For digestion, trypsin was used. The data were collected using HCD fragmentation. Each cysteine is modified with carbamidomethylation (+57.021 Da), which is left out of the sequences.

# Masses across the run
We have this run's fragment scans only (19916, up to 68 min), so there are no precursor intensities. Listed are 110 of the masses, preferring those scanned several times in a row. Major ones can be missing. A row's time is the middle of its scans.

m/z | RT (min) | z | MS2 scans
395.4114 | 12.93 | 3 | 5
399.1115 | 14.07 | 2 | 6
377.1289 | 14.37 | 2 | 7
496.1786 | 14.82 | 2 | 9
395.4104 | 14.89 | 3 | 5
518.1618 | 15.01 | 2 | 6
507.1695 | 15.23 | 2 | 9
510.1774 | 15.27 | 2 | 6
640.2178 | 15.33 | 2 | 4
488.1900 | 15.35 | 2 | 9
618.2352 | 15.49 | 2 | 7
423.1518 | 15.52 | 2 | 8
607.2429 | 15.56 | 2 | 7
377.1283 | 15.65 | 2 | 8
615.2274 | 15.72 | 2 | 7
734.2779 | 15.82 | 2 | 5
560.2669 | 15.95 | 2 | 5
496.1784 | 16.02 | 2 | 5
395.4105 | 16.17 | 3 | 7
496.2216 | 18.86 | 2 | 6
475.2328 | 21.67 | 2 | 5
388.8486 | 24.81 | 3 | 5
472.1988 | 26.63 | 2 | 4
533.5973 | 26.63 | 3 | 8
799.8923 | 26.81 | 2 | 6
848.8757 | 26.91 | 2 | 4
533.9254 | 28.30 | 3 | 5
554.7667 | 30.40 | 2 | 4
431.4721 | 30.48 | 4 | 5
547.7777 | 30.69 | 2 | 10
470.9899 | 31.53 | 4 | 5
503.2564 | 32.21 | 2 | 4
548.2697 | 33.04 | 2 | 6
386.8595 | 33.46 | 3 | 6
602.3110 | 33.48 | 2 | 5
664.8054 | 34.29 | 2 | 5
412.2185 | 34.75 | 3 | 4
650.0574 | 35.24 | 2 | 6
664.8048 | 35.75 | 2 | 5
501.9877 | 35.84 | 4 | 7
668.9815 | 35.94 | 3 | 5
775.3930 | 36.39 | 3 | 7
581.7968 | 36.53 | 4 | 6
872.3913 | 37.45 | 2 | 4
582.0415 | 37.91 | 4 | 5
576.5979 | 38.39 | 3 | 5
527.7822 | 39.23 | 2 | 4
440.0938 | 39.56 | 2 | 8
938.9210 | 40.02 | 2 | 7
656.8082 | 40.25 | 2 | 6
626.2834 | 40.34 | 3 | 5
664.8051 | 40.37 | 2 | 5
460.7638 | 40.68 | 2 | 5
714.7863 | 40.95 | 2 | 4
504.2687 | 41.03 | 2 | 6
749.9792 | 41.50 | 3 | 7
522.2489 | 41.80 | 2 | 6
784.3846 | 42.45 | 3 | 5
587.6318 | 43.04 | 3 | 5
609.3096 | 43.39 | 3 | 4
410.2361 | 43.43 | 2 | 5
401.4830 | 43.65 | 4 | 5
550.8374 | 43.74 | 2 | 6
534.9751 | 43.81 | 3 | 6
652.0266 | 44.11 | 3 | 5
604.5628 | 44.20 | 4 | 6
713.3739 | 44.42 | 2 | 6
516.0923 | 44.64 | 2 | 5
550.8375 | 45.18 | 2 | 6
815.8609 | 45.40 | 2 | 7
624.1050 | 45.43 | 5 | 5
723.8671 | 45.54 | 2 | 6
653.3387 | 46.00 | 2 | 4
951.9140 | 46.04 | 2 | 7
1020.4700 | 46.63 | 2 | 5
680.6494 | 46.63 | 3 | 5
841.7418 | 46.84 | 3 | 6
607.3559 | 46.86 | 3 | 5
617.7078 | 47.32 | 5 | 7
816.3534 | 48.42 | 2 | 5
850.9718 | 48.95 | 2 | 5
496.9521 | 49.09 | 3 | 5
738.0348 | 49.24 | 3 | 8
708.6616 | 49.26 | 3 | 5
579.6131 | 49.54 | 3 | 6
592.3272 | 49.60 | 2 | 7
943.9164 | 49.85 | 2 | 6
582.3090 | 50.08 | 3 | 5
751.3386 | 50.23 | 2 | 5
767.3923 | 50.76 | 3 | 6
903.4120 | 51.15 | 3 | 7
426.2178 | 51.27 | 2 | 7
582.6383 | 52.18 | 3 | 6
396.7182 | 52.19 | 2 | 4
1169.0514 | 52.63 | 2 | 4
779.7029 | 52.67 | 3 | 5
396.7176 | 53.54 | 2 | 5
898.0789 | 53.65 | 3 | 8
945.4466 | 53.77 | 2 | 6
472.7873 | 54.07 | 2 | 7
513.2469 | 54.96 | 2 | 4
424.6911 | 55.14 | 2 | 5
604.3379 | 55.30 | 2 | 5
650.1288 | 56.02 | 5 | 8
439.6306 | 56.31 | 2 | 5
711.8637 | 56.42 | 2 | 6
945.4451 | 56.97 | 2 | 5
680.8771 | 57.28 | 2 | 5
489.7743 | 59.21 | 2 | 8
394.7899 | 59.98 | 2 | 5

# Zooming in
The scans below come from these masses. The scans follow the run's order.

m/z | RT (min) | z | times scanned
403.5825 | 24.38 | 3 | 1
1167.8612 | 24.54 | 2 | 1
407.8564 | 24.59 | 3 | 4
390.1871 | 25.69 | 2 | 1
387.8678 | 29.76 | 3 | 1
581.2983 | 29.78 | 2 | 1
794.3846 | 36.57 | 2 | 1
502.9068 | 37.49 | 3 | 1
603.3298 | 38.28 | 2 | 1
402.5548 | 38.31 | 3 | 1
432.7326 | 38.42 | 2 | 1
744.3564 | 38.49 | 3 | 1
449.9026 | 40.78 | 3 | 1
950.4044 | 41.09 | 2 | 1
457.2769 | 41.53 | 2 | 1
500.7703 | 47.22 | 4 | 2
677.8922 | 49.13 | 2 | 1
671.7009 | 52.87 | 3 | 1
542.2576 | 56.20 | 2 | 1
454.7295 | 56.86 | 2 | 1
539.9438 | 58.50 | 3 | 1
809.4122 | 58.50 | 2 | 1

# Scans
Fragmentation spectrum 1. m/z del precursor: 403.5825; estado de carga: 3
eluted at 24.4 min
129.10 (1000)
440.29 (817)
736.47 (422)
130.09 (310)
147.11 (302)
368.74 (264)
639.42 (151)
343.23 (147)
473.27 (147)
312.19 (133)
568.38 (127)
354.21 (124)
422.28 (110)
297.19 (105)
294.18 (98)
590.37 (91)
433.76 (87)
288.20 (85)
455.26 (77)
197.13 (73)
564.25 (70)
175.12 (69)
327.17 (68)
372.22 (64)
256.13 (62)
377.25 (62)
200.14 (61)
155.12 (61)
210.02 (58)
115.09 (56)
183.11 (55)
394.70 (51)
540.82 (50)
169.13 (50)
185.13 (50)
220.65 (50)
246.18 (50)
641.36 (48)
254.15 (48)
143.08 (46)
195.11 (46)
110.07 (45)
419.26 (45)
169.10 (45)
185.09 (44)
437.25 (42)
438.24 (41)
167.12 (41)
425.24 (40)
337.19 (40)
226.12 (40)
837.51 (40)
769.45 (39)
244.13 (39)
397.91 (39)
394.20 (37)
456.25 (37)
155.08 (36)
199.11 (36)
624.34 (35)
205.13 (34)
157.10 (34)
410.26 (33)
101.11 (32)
Proposed sequence: KAATTPAKPPVK (prob. 99%)
What each peak is: a1 (101.11), int(AA-CO) (115.09), y1-H2O (129.10), y1-NH3 (130.09), int(AA) (143.08), y1 (147.11), int(PP-CO) (167.12), int(PA) (169.10), int(PV-CO) (169.13), b2-NH3 (183.11), int(PP) (195.11), int(PV) (197.13), int(TP) (199.11), b2 (200.14), y4++ (220.65), int(AAT-H2O) (226.12), int(AAT) (244.13), y2 (246.18), b3-NH3 (254.15), int(PPV) (294.18), int(PAK) (297.19), y3 (343.23), b4-H2O (354.21), y7++ (368.74), b4 (372.22), prec-NH3+++ (397.91), y8-H2O++ (410.26), y8++ (419.26), y4-H2O (422.28), b9-NH3++ (425.24), b9++ (433.76), y4 (440.29), b5-H2O (455.26), b5-NH3 (456.25), b5 (473.27), y11++ (540.82), y5 (568.38), int(PAKPPV) (590.37), b7-NH3 (624.34), y6 (639.42), b7 (641.36), y7 (736.47), b8 (769.45), y8 (837.51)

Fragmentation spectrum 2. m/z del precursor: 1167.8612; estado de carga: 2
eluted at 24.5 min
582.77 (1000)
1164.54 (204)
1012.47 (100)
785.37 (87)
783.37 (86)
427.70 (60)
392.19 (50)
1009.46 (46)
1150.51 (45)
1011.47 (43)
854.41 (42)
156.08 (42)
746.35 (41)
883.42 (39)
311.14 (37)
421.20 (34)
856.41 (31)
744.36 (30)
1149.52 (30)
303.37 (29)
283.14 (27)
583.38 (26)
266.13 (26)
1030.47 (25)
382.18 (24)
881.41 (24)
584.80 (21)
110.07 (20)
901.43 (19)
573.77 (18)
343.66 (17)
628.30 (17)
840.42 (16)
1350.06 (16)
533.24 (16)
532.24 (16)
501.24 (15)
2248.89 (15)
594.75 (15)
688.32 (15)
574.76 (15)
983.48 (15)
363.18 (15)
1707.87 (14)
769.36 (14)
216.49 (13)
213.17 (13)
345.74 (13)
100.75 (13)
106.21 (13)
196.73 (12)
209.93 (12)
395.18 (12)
Proposed sequence: unidentified

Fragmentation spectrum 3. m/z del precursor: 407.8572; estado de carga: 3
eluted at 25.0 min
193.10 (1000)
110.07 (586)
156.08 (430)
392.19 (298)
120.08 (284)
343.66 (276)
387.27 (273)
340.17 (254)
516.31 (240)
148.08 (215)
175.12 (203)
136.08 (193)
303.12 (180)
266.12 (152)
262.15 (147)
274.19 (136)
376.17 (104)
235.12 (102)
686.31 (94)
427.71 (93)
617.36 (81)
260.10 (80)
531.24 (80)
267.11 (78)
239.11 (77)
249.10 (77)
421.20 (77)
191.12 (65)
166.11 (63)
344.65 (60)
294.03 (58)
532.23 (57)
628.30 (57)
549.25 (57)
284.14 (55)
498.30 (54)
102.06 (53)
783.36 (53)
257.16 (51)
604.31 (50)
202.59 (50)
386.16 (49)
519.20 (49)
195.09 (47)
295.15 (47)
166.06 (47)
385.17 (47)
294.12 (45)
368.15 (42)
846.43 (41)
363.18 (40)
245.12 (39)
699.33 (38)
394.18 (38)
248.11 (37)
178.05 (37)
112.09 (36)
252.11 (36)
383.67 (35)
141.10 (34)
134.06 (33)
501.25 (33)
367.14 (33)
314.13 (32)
Proposed sequence: HEHDVNIDSR (prob. 70%)
What each peak is: imm E (102.06), imm H (110.07), imm R-NH3 (112.09), b2++ (134.06), y1 (175.12), b3++ (202.59), a2 (239.11), y2-NH3 (245.12), b2-H2O (249.10), b4++ (260.10), y2 (262.15), b2 (267.11), a3 (376.17), b3-H2O (386.16), b4 (519.20), y5 (604.31)
Likely co-fragmented peptide: THHNDTELVR [z=3] - y2 (274.19), y3 (387.27), y4 (516.31), y5 (617.36), y7 (846.43)

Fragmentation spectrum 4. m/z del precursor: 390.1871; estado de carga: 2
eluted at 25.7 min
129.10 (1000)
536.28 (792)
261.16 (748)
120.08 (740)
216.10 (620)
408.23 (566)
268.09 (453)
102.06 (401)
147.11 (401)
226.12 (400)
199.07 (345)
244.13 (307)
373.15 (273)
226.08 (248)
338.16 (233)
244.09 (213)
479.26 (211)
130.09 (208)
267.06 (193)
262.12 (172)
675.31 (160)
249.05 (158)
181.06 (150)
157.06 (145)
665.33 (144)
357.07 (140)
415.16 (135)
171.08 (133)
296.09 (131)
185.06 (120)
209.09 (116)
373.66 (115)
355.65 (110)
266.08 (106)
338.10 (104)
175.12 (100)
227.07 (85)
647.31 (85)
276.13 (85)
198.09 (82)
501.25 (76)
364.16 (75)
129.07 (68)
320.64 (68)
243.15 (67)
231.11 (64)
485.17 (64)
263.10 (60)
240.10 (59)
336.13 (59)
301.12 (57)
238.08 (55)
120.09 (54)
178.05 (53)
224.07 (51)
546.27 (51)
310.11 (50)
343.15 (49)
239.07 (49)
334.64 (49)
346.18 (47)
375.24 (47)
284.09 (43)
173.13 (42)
Proposed sequence: NEGAFNK (prob. 99%)
What each peak is: imm E (102.06), imm F (120.08), int(GA) (129.07), y1-H2O (129.10), y1-NH3 (130.09), y1 (147.11), a2 (216.10), b2-H2O (226.08), b2-NH3 (227.07), y2-H2O (243.15), b2 (244.09), y2-NH3 (244.13), y2 (261.16), int(FN) (262.12), int(GAF) (276.13), b3-NH3 (284.09), b3 (301.12), y3 (408.23), y4 (479.26), y5 (536.28), y6 (665.33)

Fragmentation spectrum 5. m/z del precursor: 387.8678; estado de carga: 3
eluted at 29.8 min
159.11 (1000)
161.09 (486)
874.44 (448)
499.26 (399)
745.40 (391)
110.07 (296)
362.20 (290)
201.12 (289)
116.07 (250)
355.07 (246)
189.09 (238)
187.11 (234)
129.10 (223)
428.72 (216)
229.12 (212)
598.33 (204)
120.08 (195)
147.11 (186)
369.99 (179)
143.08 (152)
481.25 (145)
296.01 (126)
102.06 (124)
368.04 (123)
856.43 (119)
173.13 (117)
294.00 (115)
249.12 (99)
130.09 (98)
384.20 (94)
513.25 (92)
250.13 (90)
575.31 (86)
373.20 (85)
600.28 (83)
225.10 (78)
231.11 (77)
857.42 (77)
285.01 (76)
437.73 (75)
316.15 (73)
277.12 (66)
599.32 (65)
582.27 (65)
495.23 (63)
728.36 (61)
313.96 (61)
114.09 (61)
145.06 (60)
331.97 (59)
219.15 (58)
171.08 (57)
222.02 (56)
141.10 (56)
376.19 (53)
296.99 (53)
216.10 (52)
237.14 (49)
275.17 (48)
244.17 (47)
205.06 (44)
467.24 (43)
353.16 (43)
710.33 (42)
Proposed sequence: TSVEFVHSQK (prob. 99%)
What each peak is: imm E (102.06), imm H (110.07), imm F (120.08), y1-H2O (129.10), y1-NH3 (130.09), y1 (147.11), int(SV-CO) (159.11), a2 (161.09), b2-H2O (171.08), int(SV) (187.11), b2 (189.09), int(VE-CO) (201.12), int(SQ) (216.10), int(HS) (225.10), int(VE) (229.12), int(VH) (237.14), int(EF-CO) (249.12), y4++ (250.13), y2 (275.17), int(EF) (277.12), int(SVE) (316.15), int(HSQ) (353.16), y3 (362.20), y6++ (373.20), int(VEF) (376.19), int(FVH) (384.20), y7-H2O++ (428.72), y7++ (437.73), y4-H2O (481.25), y4 (499.26), int(EFVH) (513.25), y5 (598.33), y6 (745.40), y7-H2O (856.43), y7-NH3 (857.42), y7 (874.44)

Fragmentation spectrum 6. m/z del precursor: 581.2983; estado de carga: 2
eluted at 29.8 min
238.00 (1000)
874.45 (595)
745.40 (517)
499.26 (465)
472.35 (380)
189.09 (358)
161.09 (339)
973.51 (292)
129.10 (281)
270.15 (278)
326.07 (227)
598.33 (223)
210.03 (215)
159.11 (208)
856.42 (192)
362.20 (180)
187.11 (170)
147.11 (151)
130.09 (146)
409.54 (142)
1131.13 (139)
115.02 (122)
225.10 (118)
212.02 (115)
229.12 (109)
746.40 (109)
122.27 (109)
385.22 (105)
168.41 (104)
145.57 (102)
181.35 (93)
The same neutral mass as scan 5, at another charge and at about the same time. Shared peaks include that scan's b2, y1, y3, y4, y5, y6 and y7.
Proposed sequence: TSVEFVHSQK (prob. 99%)
What each peak is: y1-H2O (129.10), y1-NH3 (130.09), y1 (147.11), int(SV-CO) (159.11), a2 (161.09), int(SV) (187.11), b2 (189.09), int(HS) (225.10), int(VE) (229.12), b3-H2O (270.15), y3 (362.20), y4 (499.26), y5 (598.33), y6 (745.40), y7 (874.45), y8 (973.51)

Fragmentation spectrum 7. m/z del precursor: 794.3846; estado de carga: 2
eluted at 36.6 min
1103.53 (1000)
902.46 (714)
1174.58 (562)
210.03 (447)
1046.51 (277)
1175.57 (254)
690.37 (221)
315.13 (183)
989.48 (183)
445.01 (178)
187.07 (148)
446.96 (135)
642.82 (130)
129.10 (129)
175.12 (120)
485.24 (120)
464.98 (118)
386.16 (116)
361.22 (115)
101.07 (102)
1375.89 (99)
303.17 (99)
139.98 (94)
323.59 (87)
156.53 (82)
Proposed sequence: VGEQAGGSPDSLESVR (prob. 99%)
What each peak is: imm Q (101.07), a2 (129.10), y1 (175.12), int(GE) (187.07), int(GEQ) (315.13), y3 (361.22), int(GEQA) (386.16), b5 (485.24), y13-H2O++ (642.82), y6 (690.37), y8 (902.46), y9 (989.48), y10 (1046.51), y11 (1103.53), y12 (1174.58)

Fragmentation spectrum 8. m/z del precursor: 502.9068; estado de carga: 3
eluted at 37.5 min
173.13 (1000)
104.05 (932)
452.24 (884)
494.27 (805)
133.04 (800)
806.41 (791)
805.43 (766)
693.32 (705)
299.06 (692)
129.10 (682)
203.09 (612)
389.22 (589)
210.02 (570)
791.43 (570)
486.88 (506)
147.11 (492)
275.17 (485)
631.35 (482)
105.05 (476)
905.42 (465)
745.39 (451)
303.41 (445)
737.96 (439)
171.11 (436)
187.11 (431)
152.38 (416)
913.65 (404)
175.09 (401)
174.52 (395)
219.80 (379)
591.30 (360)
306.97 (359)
Proposed sequence: MAINTACNELNQK (prob. 99%)
What each peak is: imm M (104.05), y1-H2O (129.10), imm C(cam) (133.04), y1 (147.11), a2 (175.09), b2 (203.09), y2 (275.17), y3 (389.22), y5 (631.35), y6 (745.39), y7 (905.42)

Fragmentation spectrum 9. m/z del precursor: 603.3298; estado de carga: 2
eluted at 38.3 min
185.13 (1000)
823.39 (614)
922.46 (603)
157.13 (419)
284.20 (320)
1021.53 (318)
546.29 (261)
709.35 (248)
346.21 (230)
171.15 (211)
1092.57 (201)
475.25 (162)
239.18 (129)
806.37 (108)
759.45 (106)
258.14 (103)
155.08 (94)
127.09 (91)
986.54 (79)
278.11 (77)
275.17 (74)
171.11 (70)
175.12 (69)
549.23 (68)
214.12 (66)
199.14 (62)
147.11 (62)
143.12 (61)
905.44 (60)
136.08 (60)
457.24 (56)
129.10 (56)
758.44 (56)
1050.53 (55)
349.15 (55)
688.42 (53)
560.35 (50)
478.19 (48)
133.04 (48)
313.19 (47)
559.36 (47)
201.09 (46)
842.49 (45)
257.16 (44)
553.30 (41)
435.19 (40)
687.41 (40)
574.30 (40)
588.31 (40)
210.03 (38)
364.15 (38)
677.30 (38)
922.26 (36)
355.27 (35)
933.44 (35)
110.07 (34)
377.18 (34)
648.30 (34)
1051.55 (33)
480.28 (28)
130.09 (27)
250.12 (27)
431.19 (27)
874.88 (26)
Proposed sequence: IAVVNYAEAQK (prob. 99%)
What each peak is: y1-H2O (129.10), y1-NH3 (130.09), imm Y (136.08), int(AV-CO) (143.12), y1 (147.11), a2 (157.13), int(AV) (171.11), int(VV-CO) (171.15), b2 (185.13), int(VV) (199.14), int(AE) (201.09), int(VN) (214.12), int(NY-CO) (250.12), y2-H2O (257.16), y2-NH3 (258.14), y2 (275.17), int(NY) (278.11), b3 (284.20), int(VVN) (313.19), y3 (346.21), int(NYA) (349.15), int(YAE) (364.15), int(VNY) (377.18), int(YAEA) (435.19), y4-H2O (457.24), y4 (475.25), int(NYAE) (478.19), b5-NH3 (480.28), y5 (546.29), y6 (709.35), y7-NH3 (806.37), y7 (823.39), y8-NH3 (905.44), y8 (922.46), y9 (1021.53), y10 (1092.57)

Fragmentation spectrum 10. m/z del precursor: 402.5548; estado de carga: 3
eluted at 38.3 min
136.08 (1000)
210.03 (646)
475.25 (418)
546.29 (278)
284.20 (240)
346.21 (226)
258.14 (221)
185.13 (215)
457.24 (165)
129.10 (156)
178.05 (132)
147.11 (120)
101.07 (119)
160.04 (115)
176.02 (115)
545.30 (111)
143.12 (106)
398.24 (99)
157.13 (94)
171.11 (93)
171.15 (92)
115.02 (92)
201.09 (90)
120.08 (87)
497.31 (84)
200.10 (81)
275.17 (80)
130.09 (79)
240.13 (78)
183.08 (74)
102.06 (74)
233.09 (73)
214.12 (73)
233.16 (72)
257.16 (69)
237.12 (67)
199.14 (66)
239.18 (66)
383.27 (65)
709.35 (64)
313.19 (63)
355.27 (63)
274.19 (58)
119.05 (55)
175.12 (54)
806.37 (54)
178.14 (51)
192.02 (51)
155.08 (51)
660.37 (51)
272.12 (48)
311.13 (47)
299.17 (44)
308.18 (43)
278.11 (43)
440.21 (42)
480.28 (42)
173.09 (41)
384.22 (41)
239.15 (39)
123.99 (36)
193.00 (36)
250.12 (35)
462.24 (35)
Same neutral mass as scan 9, at another charge and at about the same time. The peaks in common include scan 9's b2, b3, y1, y2, y3, y4, y5 and y6.
Proposed sequence: IAVVNYAEAQK (prob. 99%)
What each peak is: imm Q (101.07), imm E (102.06), y1-H2O (129.10), y1-NH3 (130.09), imm Y (136.08), int(AV-CO) (143.12), y1 (147.11), a2 (157.13), int(AV) (171.11), int(VV-CO) (171.15), int(AE-CO) (173.09), int(AE-H2O) (183.08), b2 (185.13), int(VV) (199.14), int(AQ) (200.10), int(AE) (201.09), int(VN) (214.12), int(NY-CO) (250.12), y2-H2O (257.16), y2-NH3 (258.14), int(AEA) (272.12), y2 (275.17), int(NY) (278.11), b3 (284.20), int(VVN) (313.19), y3 (346.21), a4 (355.27), b4 (383.27), int(AVVN) (384.22), y4-H2O (457.24), y4 (475.25), b5-NH3 (480.28), b5 (497.31), y5 (546.29), b6 (660.37), y6 (709.35), y7-NH3 (806.37)

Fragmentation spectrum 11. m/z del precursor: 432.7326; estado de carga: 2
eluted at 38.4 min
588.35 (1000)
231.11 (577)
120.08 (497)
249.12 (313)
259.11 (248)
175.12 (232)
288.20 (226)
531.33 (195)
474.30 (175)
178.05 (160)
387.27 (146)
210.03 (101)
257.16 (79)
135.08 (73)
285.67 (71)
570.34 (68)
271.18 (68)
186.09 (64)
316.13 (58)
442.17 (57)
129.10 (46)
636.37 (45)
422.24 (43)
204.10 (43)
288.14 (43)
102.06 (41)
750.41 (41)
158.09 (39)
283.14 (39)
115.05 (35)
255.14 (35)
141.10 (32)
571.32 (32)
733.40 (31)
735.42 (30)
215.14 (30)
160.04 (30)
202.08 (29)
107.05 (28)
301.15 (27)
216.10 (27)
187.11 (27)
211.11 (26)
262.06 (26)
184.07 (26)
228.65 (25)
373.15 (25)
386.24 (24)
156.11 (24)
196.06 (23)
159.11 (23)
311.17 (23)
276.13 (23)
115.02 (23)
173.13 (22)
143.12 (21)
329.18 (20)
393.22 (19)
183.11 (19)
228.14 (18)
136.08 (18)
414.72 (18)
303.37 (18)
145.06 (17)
Proposed sequence: EFGGSVLR (prob. 99%)
What each peak is: a1 (102.06), int(GG) (115.05), imm F (120.08), int(GS) (145.06), y1-NH3 (158.09), int(SV-CO) (159.11), y1 (175.12), int(GGS-H2O) (184.07), int(SV) (187.11), int(GGS) (202.08), y4-H2O++ (228.65), a2 (249.12), y5-H2O++ (257.16), b2-H2O (259.11), y2-NH3 (271.18), y6-H2O++ (285.67), y2 (288.20), int(GGSV) (301.15), b3-H2O (316.13), b4-H2O (373.15), y3 (387.27), y4 (474.30), y5 (531.33), y6-H2O (570.34), y6-NH3 (571.32), y6 (588.35), y7 (735.42)

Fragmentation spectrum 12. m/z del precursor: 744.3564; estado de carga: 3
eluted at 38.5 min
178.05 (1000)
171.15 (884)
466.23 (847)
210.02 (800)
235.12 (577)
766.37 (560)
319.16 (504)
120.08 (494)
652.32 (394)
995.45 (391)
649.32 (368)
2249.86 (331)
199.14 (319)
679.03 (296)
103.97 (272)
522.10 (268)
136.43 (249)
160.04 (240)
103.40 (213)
Proposed sequence: VVPHTLCGAGSNDRN[+0.9840]SVFGDK (prob. 45%); alternatively VVPHTLCGAGSN[+0.9840]DRNSVFGDK (prob. 10%)
What each peak is under the best match: imm F (120.08), a2 (171.15), b2 (199.14), y3 (319.16), y4 (466.23), y6 (652.32)

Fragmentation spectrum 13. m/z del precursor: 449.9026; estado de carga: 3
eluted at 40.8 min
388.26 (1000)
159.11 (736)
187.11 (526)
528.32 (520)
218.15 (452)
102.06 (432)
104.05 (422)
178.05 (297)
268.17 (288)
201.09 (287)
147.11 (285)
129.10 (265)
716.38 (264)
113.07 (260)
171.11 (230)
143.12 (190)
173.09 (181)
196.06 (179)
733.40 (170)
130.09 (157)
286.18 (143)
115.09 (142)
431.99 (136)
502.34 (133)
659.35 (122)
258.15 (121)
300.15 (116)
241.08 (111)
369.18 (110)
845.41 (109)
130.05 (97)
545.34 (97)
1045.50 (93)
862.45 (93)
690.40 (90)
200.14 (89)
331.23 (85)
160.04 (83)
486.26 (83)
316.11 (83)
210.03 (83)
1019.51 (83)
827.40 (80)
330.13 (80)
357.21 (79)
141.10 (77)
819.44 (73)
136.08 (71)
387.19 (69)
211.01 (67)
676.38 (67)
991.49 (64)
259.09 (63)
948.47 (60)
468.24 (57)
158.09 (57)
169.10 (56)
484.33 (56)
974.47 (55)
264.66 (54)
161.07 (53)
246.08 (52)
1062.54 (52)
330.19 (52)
Proposed sequence: VSVAEEGMR[+0.9840]GLAK (prob. 90%)
What each peak is: imm E (102.06), imm M (104.05), y1-H2O (129.10), y1-NH3 (130.09), int(VA-CO) (143.12), y1 (147.11), a2 (159.11), b2-H2O (169.10), int(VA) (171.11), int(AE-CO) (173.09), b2 (187.11), y2-H2O (200.14), int(AE) (201.09), y2 (218.15), int(EE-H2O) (241.08), int(SVA) (258.15), int(EE) (259.09), y5-NH3++ (264.66), b3-H2O (268.17), b3 (286.18), int(VAE) (300.15), int(EEG) (316.11), int(AEE) (330.13), y6-NH3++ (330.19), y3 (331.23), b4 (357.21), int(SVAE) (387.19), y4 (388.26), b5-H2O (468.24), b5 (486.26), y5-NH3 (528.32), y5 (545.34), y6-NH3 (659.35), y6 (676.38), y7-NH3 (716.38), y7 (733.40), y8-NH3 (845.41), y8 (862.45), y9-NH3 (974.47), y9 (991.49), y10-NH3 (1045.50)

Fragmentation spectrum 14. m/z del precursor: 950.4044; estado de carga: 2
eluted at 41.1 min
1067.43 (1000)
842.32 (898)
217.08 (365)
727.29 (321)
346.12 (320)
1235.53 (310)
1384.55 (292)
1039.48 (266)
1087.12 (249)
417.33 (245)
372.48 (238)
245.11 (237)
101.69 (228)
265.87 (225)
Proposed sequence: DRDAPGDDPQPAVAMDTE (prob. 60%)
What each peak is: int(DT) (217.08), y3-H2O (346.12), b7 (727.29), b8 (842.32), b10 (1067.43), b12 (1235.53)

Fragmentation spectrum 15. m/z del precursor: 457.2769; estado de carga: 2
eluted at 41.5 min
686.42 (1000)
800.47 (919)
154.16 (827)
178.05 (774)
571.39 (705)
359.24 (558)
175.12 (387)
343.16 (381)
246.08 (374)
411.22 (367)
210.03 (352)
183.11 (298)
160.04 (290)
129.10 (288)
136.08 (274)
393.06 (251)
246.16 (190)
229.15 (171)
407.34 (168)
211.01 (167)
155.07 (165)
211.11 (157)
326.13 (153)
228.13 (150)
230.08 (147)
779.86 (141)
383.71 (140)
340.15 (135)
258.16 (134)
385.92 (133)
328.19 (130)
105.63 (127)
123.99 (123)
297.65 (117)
Proposed sequence: LNDLVLAR (prob. 99%)
What each peak is: y1 (175.12), b2-NH3 (211.11), b2 (228.13), int(ND) (230.08), y2 (246.16), b3-NH3 (326.13), int(DLV) (328.19), b3 (343.16), y3 (359.24), y5 (571.39), y6 (686.42), y7 (800.47)

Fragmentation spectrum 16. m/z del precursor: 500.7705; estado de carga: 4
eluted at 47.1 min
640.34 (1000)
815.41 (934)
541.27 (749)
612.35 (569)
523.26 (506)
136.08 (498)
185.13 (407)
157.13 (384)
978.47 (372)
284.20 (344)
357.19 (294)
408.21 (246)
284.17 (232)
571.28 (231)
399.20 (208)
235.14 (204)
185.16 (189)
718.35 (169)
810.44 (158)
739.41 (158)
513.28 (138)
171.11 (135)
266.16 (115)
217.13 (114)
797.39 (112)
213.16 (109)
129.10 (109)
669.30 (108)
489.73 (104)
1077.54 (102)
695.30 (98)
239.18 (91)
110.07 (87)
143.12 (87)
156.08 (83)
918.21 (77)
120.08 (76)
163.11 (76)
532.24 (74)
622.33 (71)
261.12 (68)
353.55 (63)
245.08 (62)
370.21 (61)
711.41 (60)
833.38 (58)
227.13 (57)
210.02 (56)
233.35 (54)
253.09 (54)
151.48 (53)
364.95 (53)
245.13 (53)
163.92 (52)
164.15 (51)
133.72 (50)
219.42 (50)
Proposed sequence: RAEPSVVAIVYPFTADHK (prob. 99%)
What each peak is: imm H (110.07), imm F (120.08), y1-H2O (129.10), imm Y (136.08), int(VA-CO) (143.12), int(AI-CO) (157.13), int(VA) (171.11), int(AI) (185.13), int(IV-CO) (185.16), int(IV) (213.16), int(PF-CO) (217.13), int(PF) (245.13), int(YP) (261.12), y2-H2O (266.16), y2 (284.17), b3 (357.19), b7++ (370.21), y3 (399.20), y7++ (408.21), y8++ (489.73), a5 (513.28), b5-H2O (523.26), b5 (541.27), y5 (571.28), a6 (612.35), b6-H2O (622.33), b6 (640.34), int(PFTADH) (669.30), a7 (711.41), y6 (718.35), b7 (739.41), y7-H2O (797.39), b8 (810.44), y7 (815.41), y8 (978.47), y9 (1077.54)

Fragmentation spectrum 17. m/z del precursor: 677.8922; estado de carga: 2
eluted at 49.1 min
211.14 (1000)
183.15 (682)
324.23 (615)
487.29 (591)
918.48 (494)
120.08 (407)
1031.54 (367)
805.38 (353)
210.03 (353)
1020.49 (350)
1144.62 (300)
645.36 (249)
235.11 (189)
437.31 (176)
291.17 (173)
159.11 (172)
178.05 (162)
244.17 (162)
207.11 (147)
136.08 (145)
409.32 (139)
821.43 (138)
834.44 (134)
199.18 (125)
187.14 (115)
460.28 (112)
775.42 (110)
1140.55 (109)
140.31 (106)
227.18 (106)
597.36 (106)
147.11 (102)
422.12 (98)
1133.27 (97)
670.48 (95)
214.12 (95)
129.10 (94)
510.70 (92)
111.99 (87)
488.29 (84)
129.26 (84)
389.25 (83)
Proposed sequence: PLIIICGTPVSGK (prob. 99%)
What each peak is: y1-H2O (129.10), y1 (147.11), a2 (183.15), int(LI-CO) (199.18), b2 (211.14), int(LI) (227.18), y3 (291.17), b3 (324.23), a4 (409.32), b4 (437.31), y5 (487.29), y7 (645.36), y8 (805.38), y9 (918.48), y10 (1031.54), y11 (1144.62)

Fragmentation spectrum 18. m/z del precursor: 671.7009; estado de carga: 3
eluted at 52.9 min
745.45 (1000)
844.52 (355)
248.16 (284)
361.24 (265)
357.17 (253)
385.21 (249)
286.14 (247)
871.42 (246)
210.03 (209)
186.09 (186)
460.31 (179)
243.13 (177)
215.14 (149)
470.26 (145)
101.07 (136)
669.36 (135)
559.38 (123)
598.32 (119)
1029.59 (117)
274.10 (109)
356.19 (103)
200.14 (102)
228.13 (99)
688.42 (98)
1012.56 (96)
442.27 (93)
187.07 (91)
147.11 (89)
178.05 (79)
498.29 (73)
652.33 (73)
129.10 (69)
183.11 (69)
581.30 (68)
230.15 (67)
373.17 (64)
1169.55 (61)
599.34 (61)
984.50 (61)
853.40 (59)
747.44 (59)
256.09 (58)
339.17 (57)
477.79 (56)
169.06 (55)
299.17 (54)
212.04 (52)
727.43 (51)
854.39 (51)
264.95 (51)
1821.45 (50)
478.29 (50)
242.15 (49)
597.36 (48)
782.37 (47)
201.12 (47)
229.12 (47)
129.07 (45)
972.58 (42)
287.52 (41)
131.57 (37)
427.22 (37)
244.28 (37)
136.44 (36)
Proposed sequence: LENLQASDLGQVGEVVITK (prob. 99%)
What each peak is: imm Q (101.07), y1-H2O (129.10), y1 (147.11), int(GE-H2O) (169.06), int(GQ) (186.09), int(GE) (187.07), int(NL-CO) (200.14), int(DL-CO) (201.12), a2 (215.14), int(NL) (228.13), int(DL) (229.12), y2-H2O (230.15), int(LQ) (242.15), b2 (243.13), y2 (248.16), int(ASD-H2O) (256.09), int(ASD) (274.10), int(DLG) (286.14), int(LGQ) (299.17), b3-H2O (339.17), int(NLQ) (356.19), b3 (357.17), y3 (361.24), int(VGEV) (385.21), a4 (442.27), y4 (460.31), b4 (470.26), y9-H2O++ (477.79), y5 (559.38), b5-NH3 (581.30), b5 (598.32), b6-NH3 (652.33), b6 (669.36), y6 (688.42), y7-H2O (727.43), y7 (745.45), y8 (844.52), b8-H2O (853.40), b8-NH3 (854.39), b8 (871.42), y9 (972.58), b9 (984.50), y10-NH3 (1012.56), y10 (1029.59)

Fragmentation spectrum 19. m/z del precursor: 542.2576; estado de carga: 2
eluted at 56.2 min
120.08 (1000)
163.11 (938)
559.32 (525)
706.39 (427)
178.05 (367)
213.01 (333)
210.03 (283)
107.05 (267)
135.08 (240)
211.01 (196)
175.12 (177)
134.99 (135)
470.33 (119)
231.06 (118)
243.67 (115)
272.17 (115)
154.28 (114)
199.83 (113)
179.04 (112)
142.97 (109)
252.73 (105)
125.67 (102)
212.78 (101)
Proposed sequence: DDFFADVVR (prob. 85%)
What each peak is: imm F (120.08), y1 (175.12), b2 (231.06), y5 (559.32), y6 (706.39)

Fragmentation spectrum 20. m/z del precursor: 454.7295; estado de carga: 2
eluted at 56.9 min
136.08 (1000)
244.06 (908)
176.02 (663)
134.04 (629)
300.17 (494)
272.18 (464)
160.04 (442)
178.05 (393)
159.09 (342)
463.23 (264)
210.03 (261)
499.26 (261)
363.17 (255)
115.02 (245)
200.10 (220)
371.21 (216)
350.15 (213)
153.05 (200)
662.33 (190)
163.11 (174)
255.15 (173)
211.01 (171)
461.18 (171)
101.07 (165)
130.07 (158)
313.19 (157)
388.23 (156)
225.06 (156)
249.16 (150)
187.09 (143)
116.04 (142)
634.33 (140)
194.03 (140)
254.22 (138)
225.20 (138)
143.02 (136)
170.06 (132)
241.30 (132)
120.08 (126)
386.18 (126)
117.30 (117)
Proposed sequence: WLAQYID (prob. 95%)
What each peak is: imm Q (101.07), y1-H2O (116.04), y1 (134.04), imm Y (136.08), imm W (159.09), a2 (272.18), b2 (300.17), int(LAQ) (313.19), int(AQY) (363.17), b3 (371.21), b4 (499.26), b5 (662.33)

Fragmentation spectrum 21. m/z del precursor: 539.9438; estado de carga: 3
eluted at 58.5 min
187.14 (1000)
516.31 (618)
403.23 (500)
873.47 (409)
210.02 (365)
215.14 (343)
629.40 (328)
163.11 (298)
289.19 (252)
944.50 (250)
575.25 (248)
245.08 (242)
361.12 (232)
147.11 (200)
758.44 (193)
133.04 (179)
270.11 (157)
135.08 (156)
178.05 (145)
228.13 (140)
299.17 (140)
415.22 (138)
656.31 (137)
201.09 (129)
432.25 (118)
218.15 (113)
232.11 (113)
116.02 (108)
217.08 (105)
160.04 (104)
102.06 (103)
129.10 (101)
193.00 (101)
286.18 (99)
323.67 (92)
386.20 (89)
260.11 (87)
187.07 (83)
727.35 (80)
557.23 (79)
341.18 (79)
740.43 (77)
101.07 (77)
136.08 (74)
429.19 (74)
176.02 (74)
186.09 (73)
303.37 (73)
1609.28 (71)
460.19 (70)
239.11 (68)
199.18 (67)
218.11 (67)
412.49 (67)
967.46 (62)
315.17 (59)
Proposed sequence: TIAECVADELINAAK (prob. 99%)
What each peak is: imm E (102.06), y1-H2O (129.10), imm C(cam) (133.04), y1 (147.11), int(NA) (186.09), int(AD) (187.07), a2 (187.14), int(AE) (201.09), b2 (215.14), int(DE-CO) (217.08), y2 (218.15), int(IN) (228.13), int(CV-CO) (232.11), int(DE) (245.08), int(CV) (260.11), b3 (286.18), y3 (289.19), int(INA) (299.17), int(AEC) (361.12), y4-NH3 (386.20), y4 (403.23), b4 (415.22), int(AECV) (460.19), y5 (516.31), b5-H2O (557.23), b5 (575.25), y6 (629.40), b6-H2O (656.31), b7-H2O (727.35), y7-H2O (740.43), y7 (758.44), y8 (873.47), y9 (944.50)

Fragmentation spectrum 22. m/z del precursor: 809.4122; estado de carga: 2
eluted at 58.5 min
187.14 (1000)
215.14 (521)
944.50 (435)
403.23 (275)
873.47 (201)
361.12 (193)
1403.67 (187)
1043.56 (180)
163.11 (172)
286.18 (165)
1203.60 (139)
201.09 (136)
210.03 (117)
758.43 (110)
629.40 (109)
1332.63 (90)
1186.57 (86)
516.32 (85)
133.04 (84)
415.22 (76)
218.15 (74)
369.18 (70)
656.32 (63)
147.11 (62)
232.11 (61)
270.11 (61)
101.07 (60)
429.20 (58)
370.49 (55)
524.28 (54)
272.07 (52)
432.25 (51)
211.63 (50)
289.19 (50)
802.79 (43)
Same neutral mass as scan 21, in a different charge state and at about the same time. The peaks in common include scan 21's y2, y3, y4, y5, y6, y7, y8 and y9.
Proposed sequence: TIAECVADELINAAK (prob. 99%)
What each peak is: imm C(cam) (133.04), y1 (147.11), a2 (187.14), int(AE) (201.09), b2 (215.14), y2 (218.15), b3 (286.18), y3 (289.19), int(AEC) (361.12), y4 (403.23), b4 (415.22), int(ADEL) (429.20), y5 (516.32), y6 (629.40), y7 (758.43), y8 (873.47), y9 (944.50), y10 (1043.56), y11-NH3 (1186.57), y11 (1203.60), y12 (1332.63), y13 (1403.67)

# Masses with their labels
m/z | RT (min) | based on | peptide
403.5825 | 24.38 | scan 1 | KAATTPAKPPVK
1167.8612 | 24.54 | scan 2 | unknown
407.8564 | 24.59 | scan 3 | HEHDVNIDSR (uncertain)
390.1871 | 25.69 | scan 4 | NEGAFNK
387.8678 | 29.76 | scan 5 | TSVEFVHSQK
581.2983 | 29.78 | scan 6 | TSVEFVHSQK
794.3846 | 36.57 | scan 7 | VGEQAGGSPDSLESVR
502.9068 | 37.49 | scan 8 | MAINTACNELNQK
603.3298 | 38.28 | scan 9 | IAVVNYAEAQK
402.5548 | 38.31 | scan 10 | IAVVNYAEAQK
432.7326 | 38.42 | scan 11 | EFGGSVLR
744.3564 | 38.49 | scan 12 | VVPHTLCGAGSNDRN[+0.9840]SVFGDK (only a guess)
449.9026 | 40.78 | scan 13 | VSVAEEGMR[+0.9840]GLAK
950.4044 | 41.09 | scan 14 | DRDAPGDDPQPAVAMDTE (uncertain)
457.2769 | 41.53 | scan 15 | LNDLVLAR
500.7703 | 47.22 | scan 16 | RAEPSVVAIVYPFTADHK
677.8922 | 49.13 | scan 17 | PLIIICGTPVSGK
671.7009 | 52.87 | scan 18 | LENLQASDLGQVGEVVITK
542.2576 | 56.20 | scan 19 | DDFFADVVR
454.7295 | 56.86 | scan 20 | WLAQYID
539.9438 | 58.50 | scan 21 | TIAECVADELINAAK
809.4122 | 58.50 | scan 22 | TIAECVADELINAAK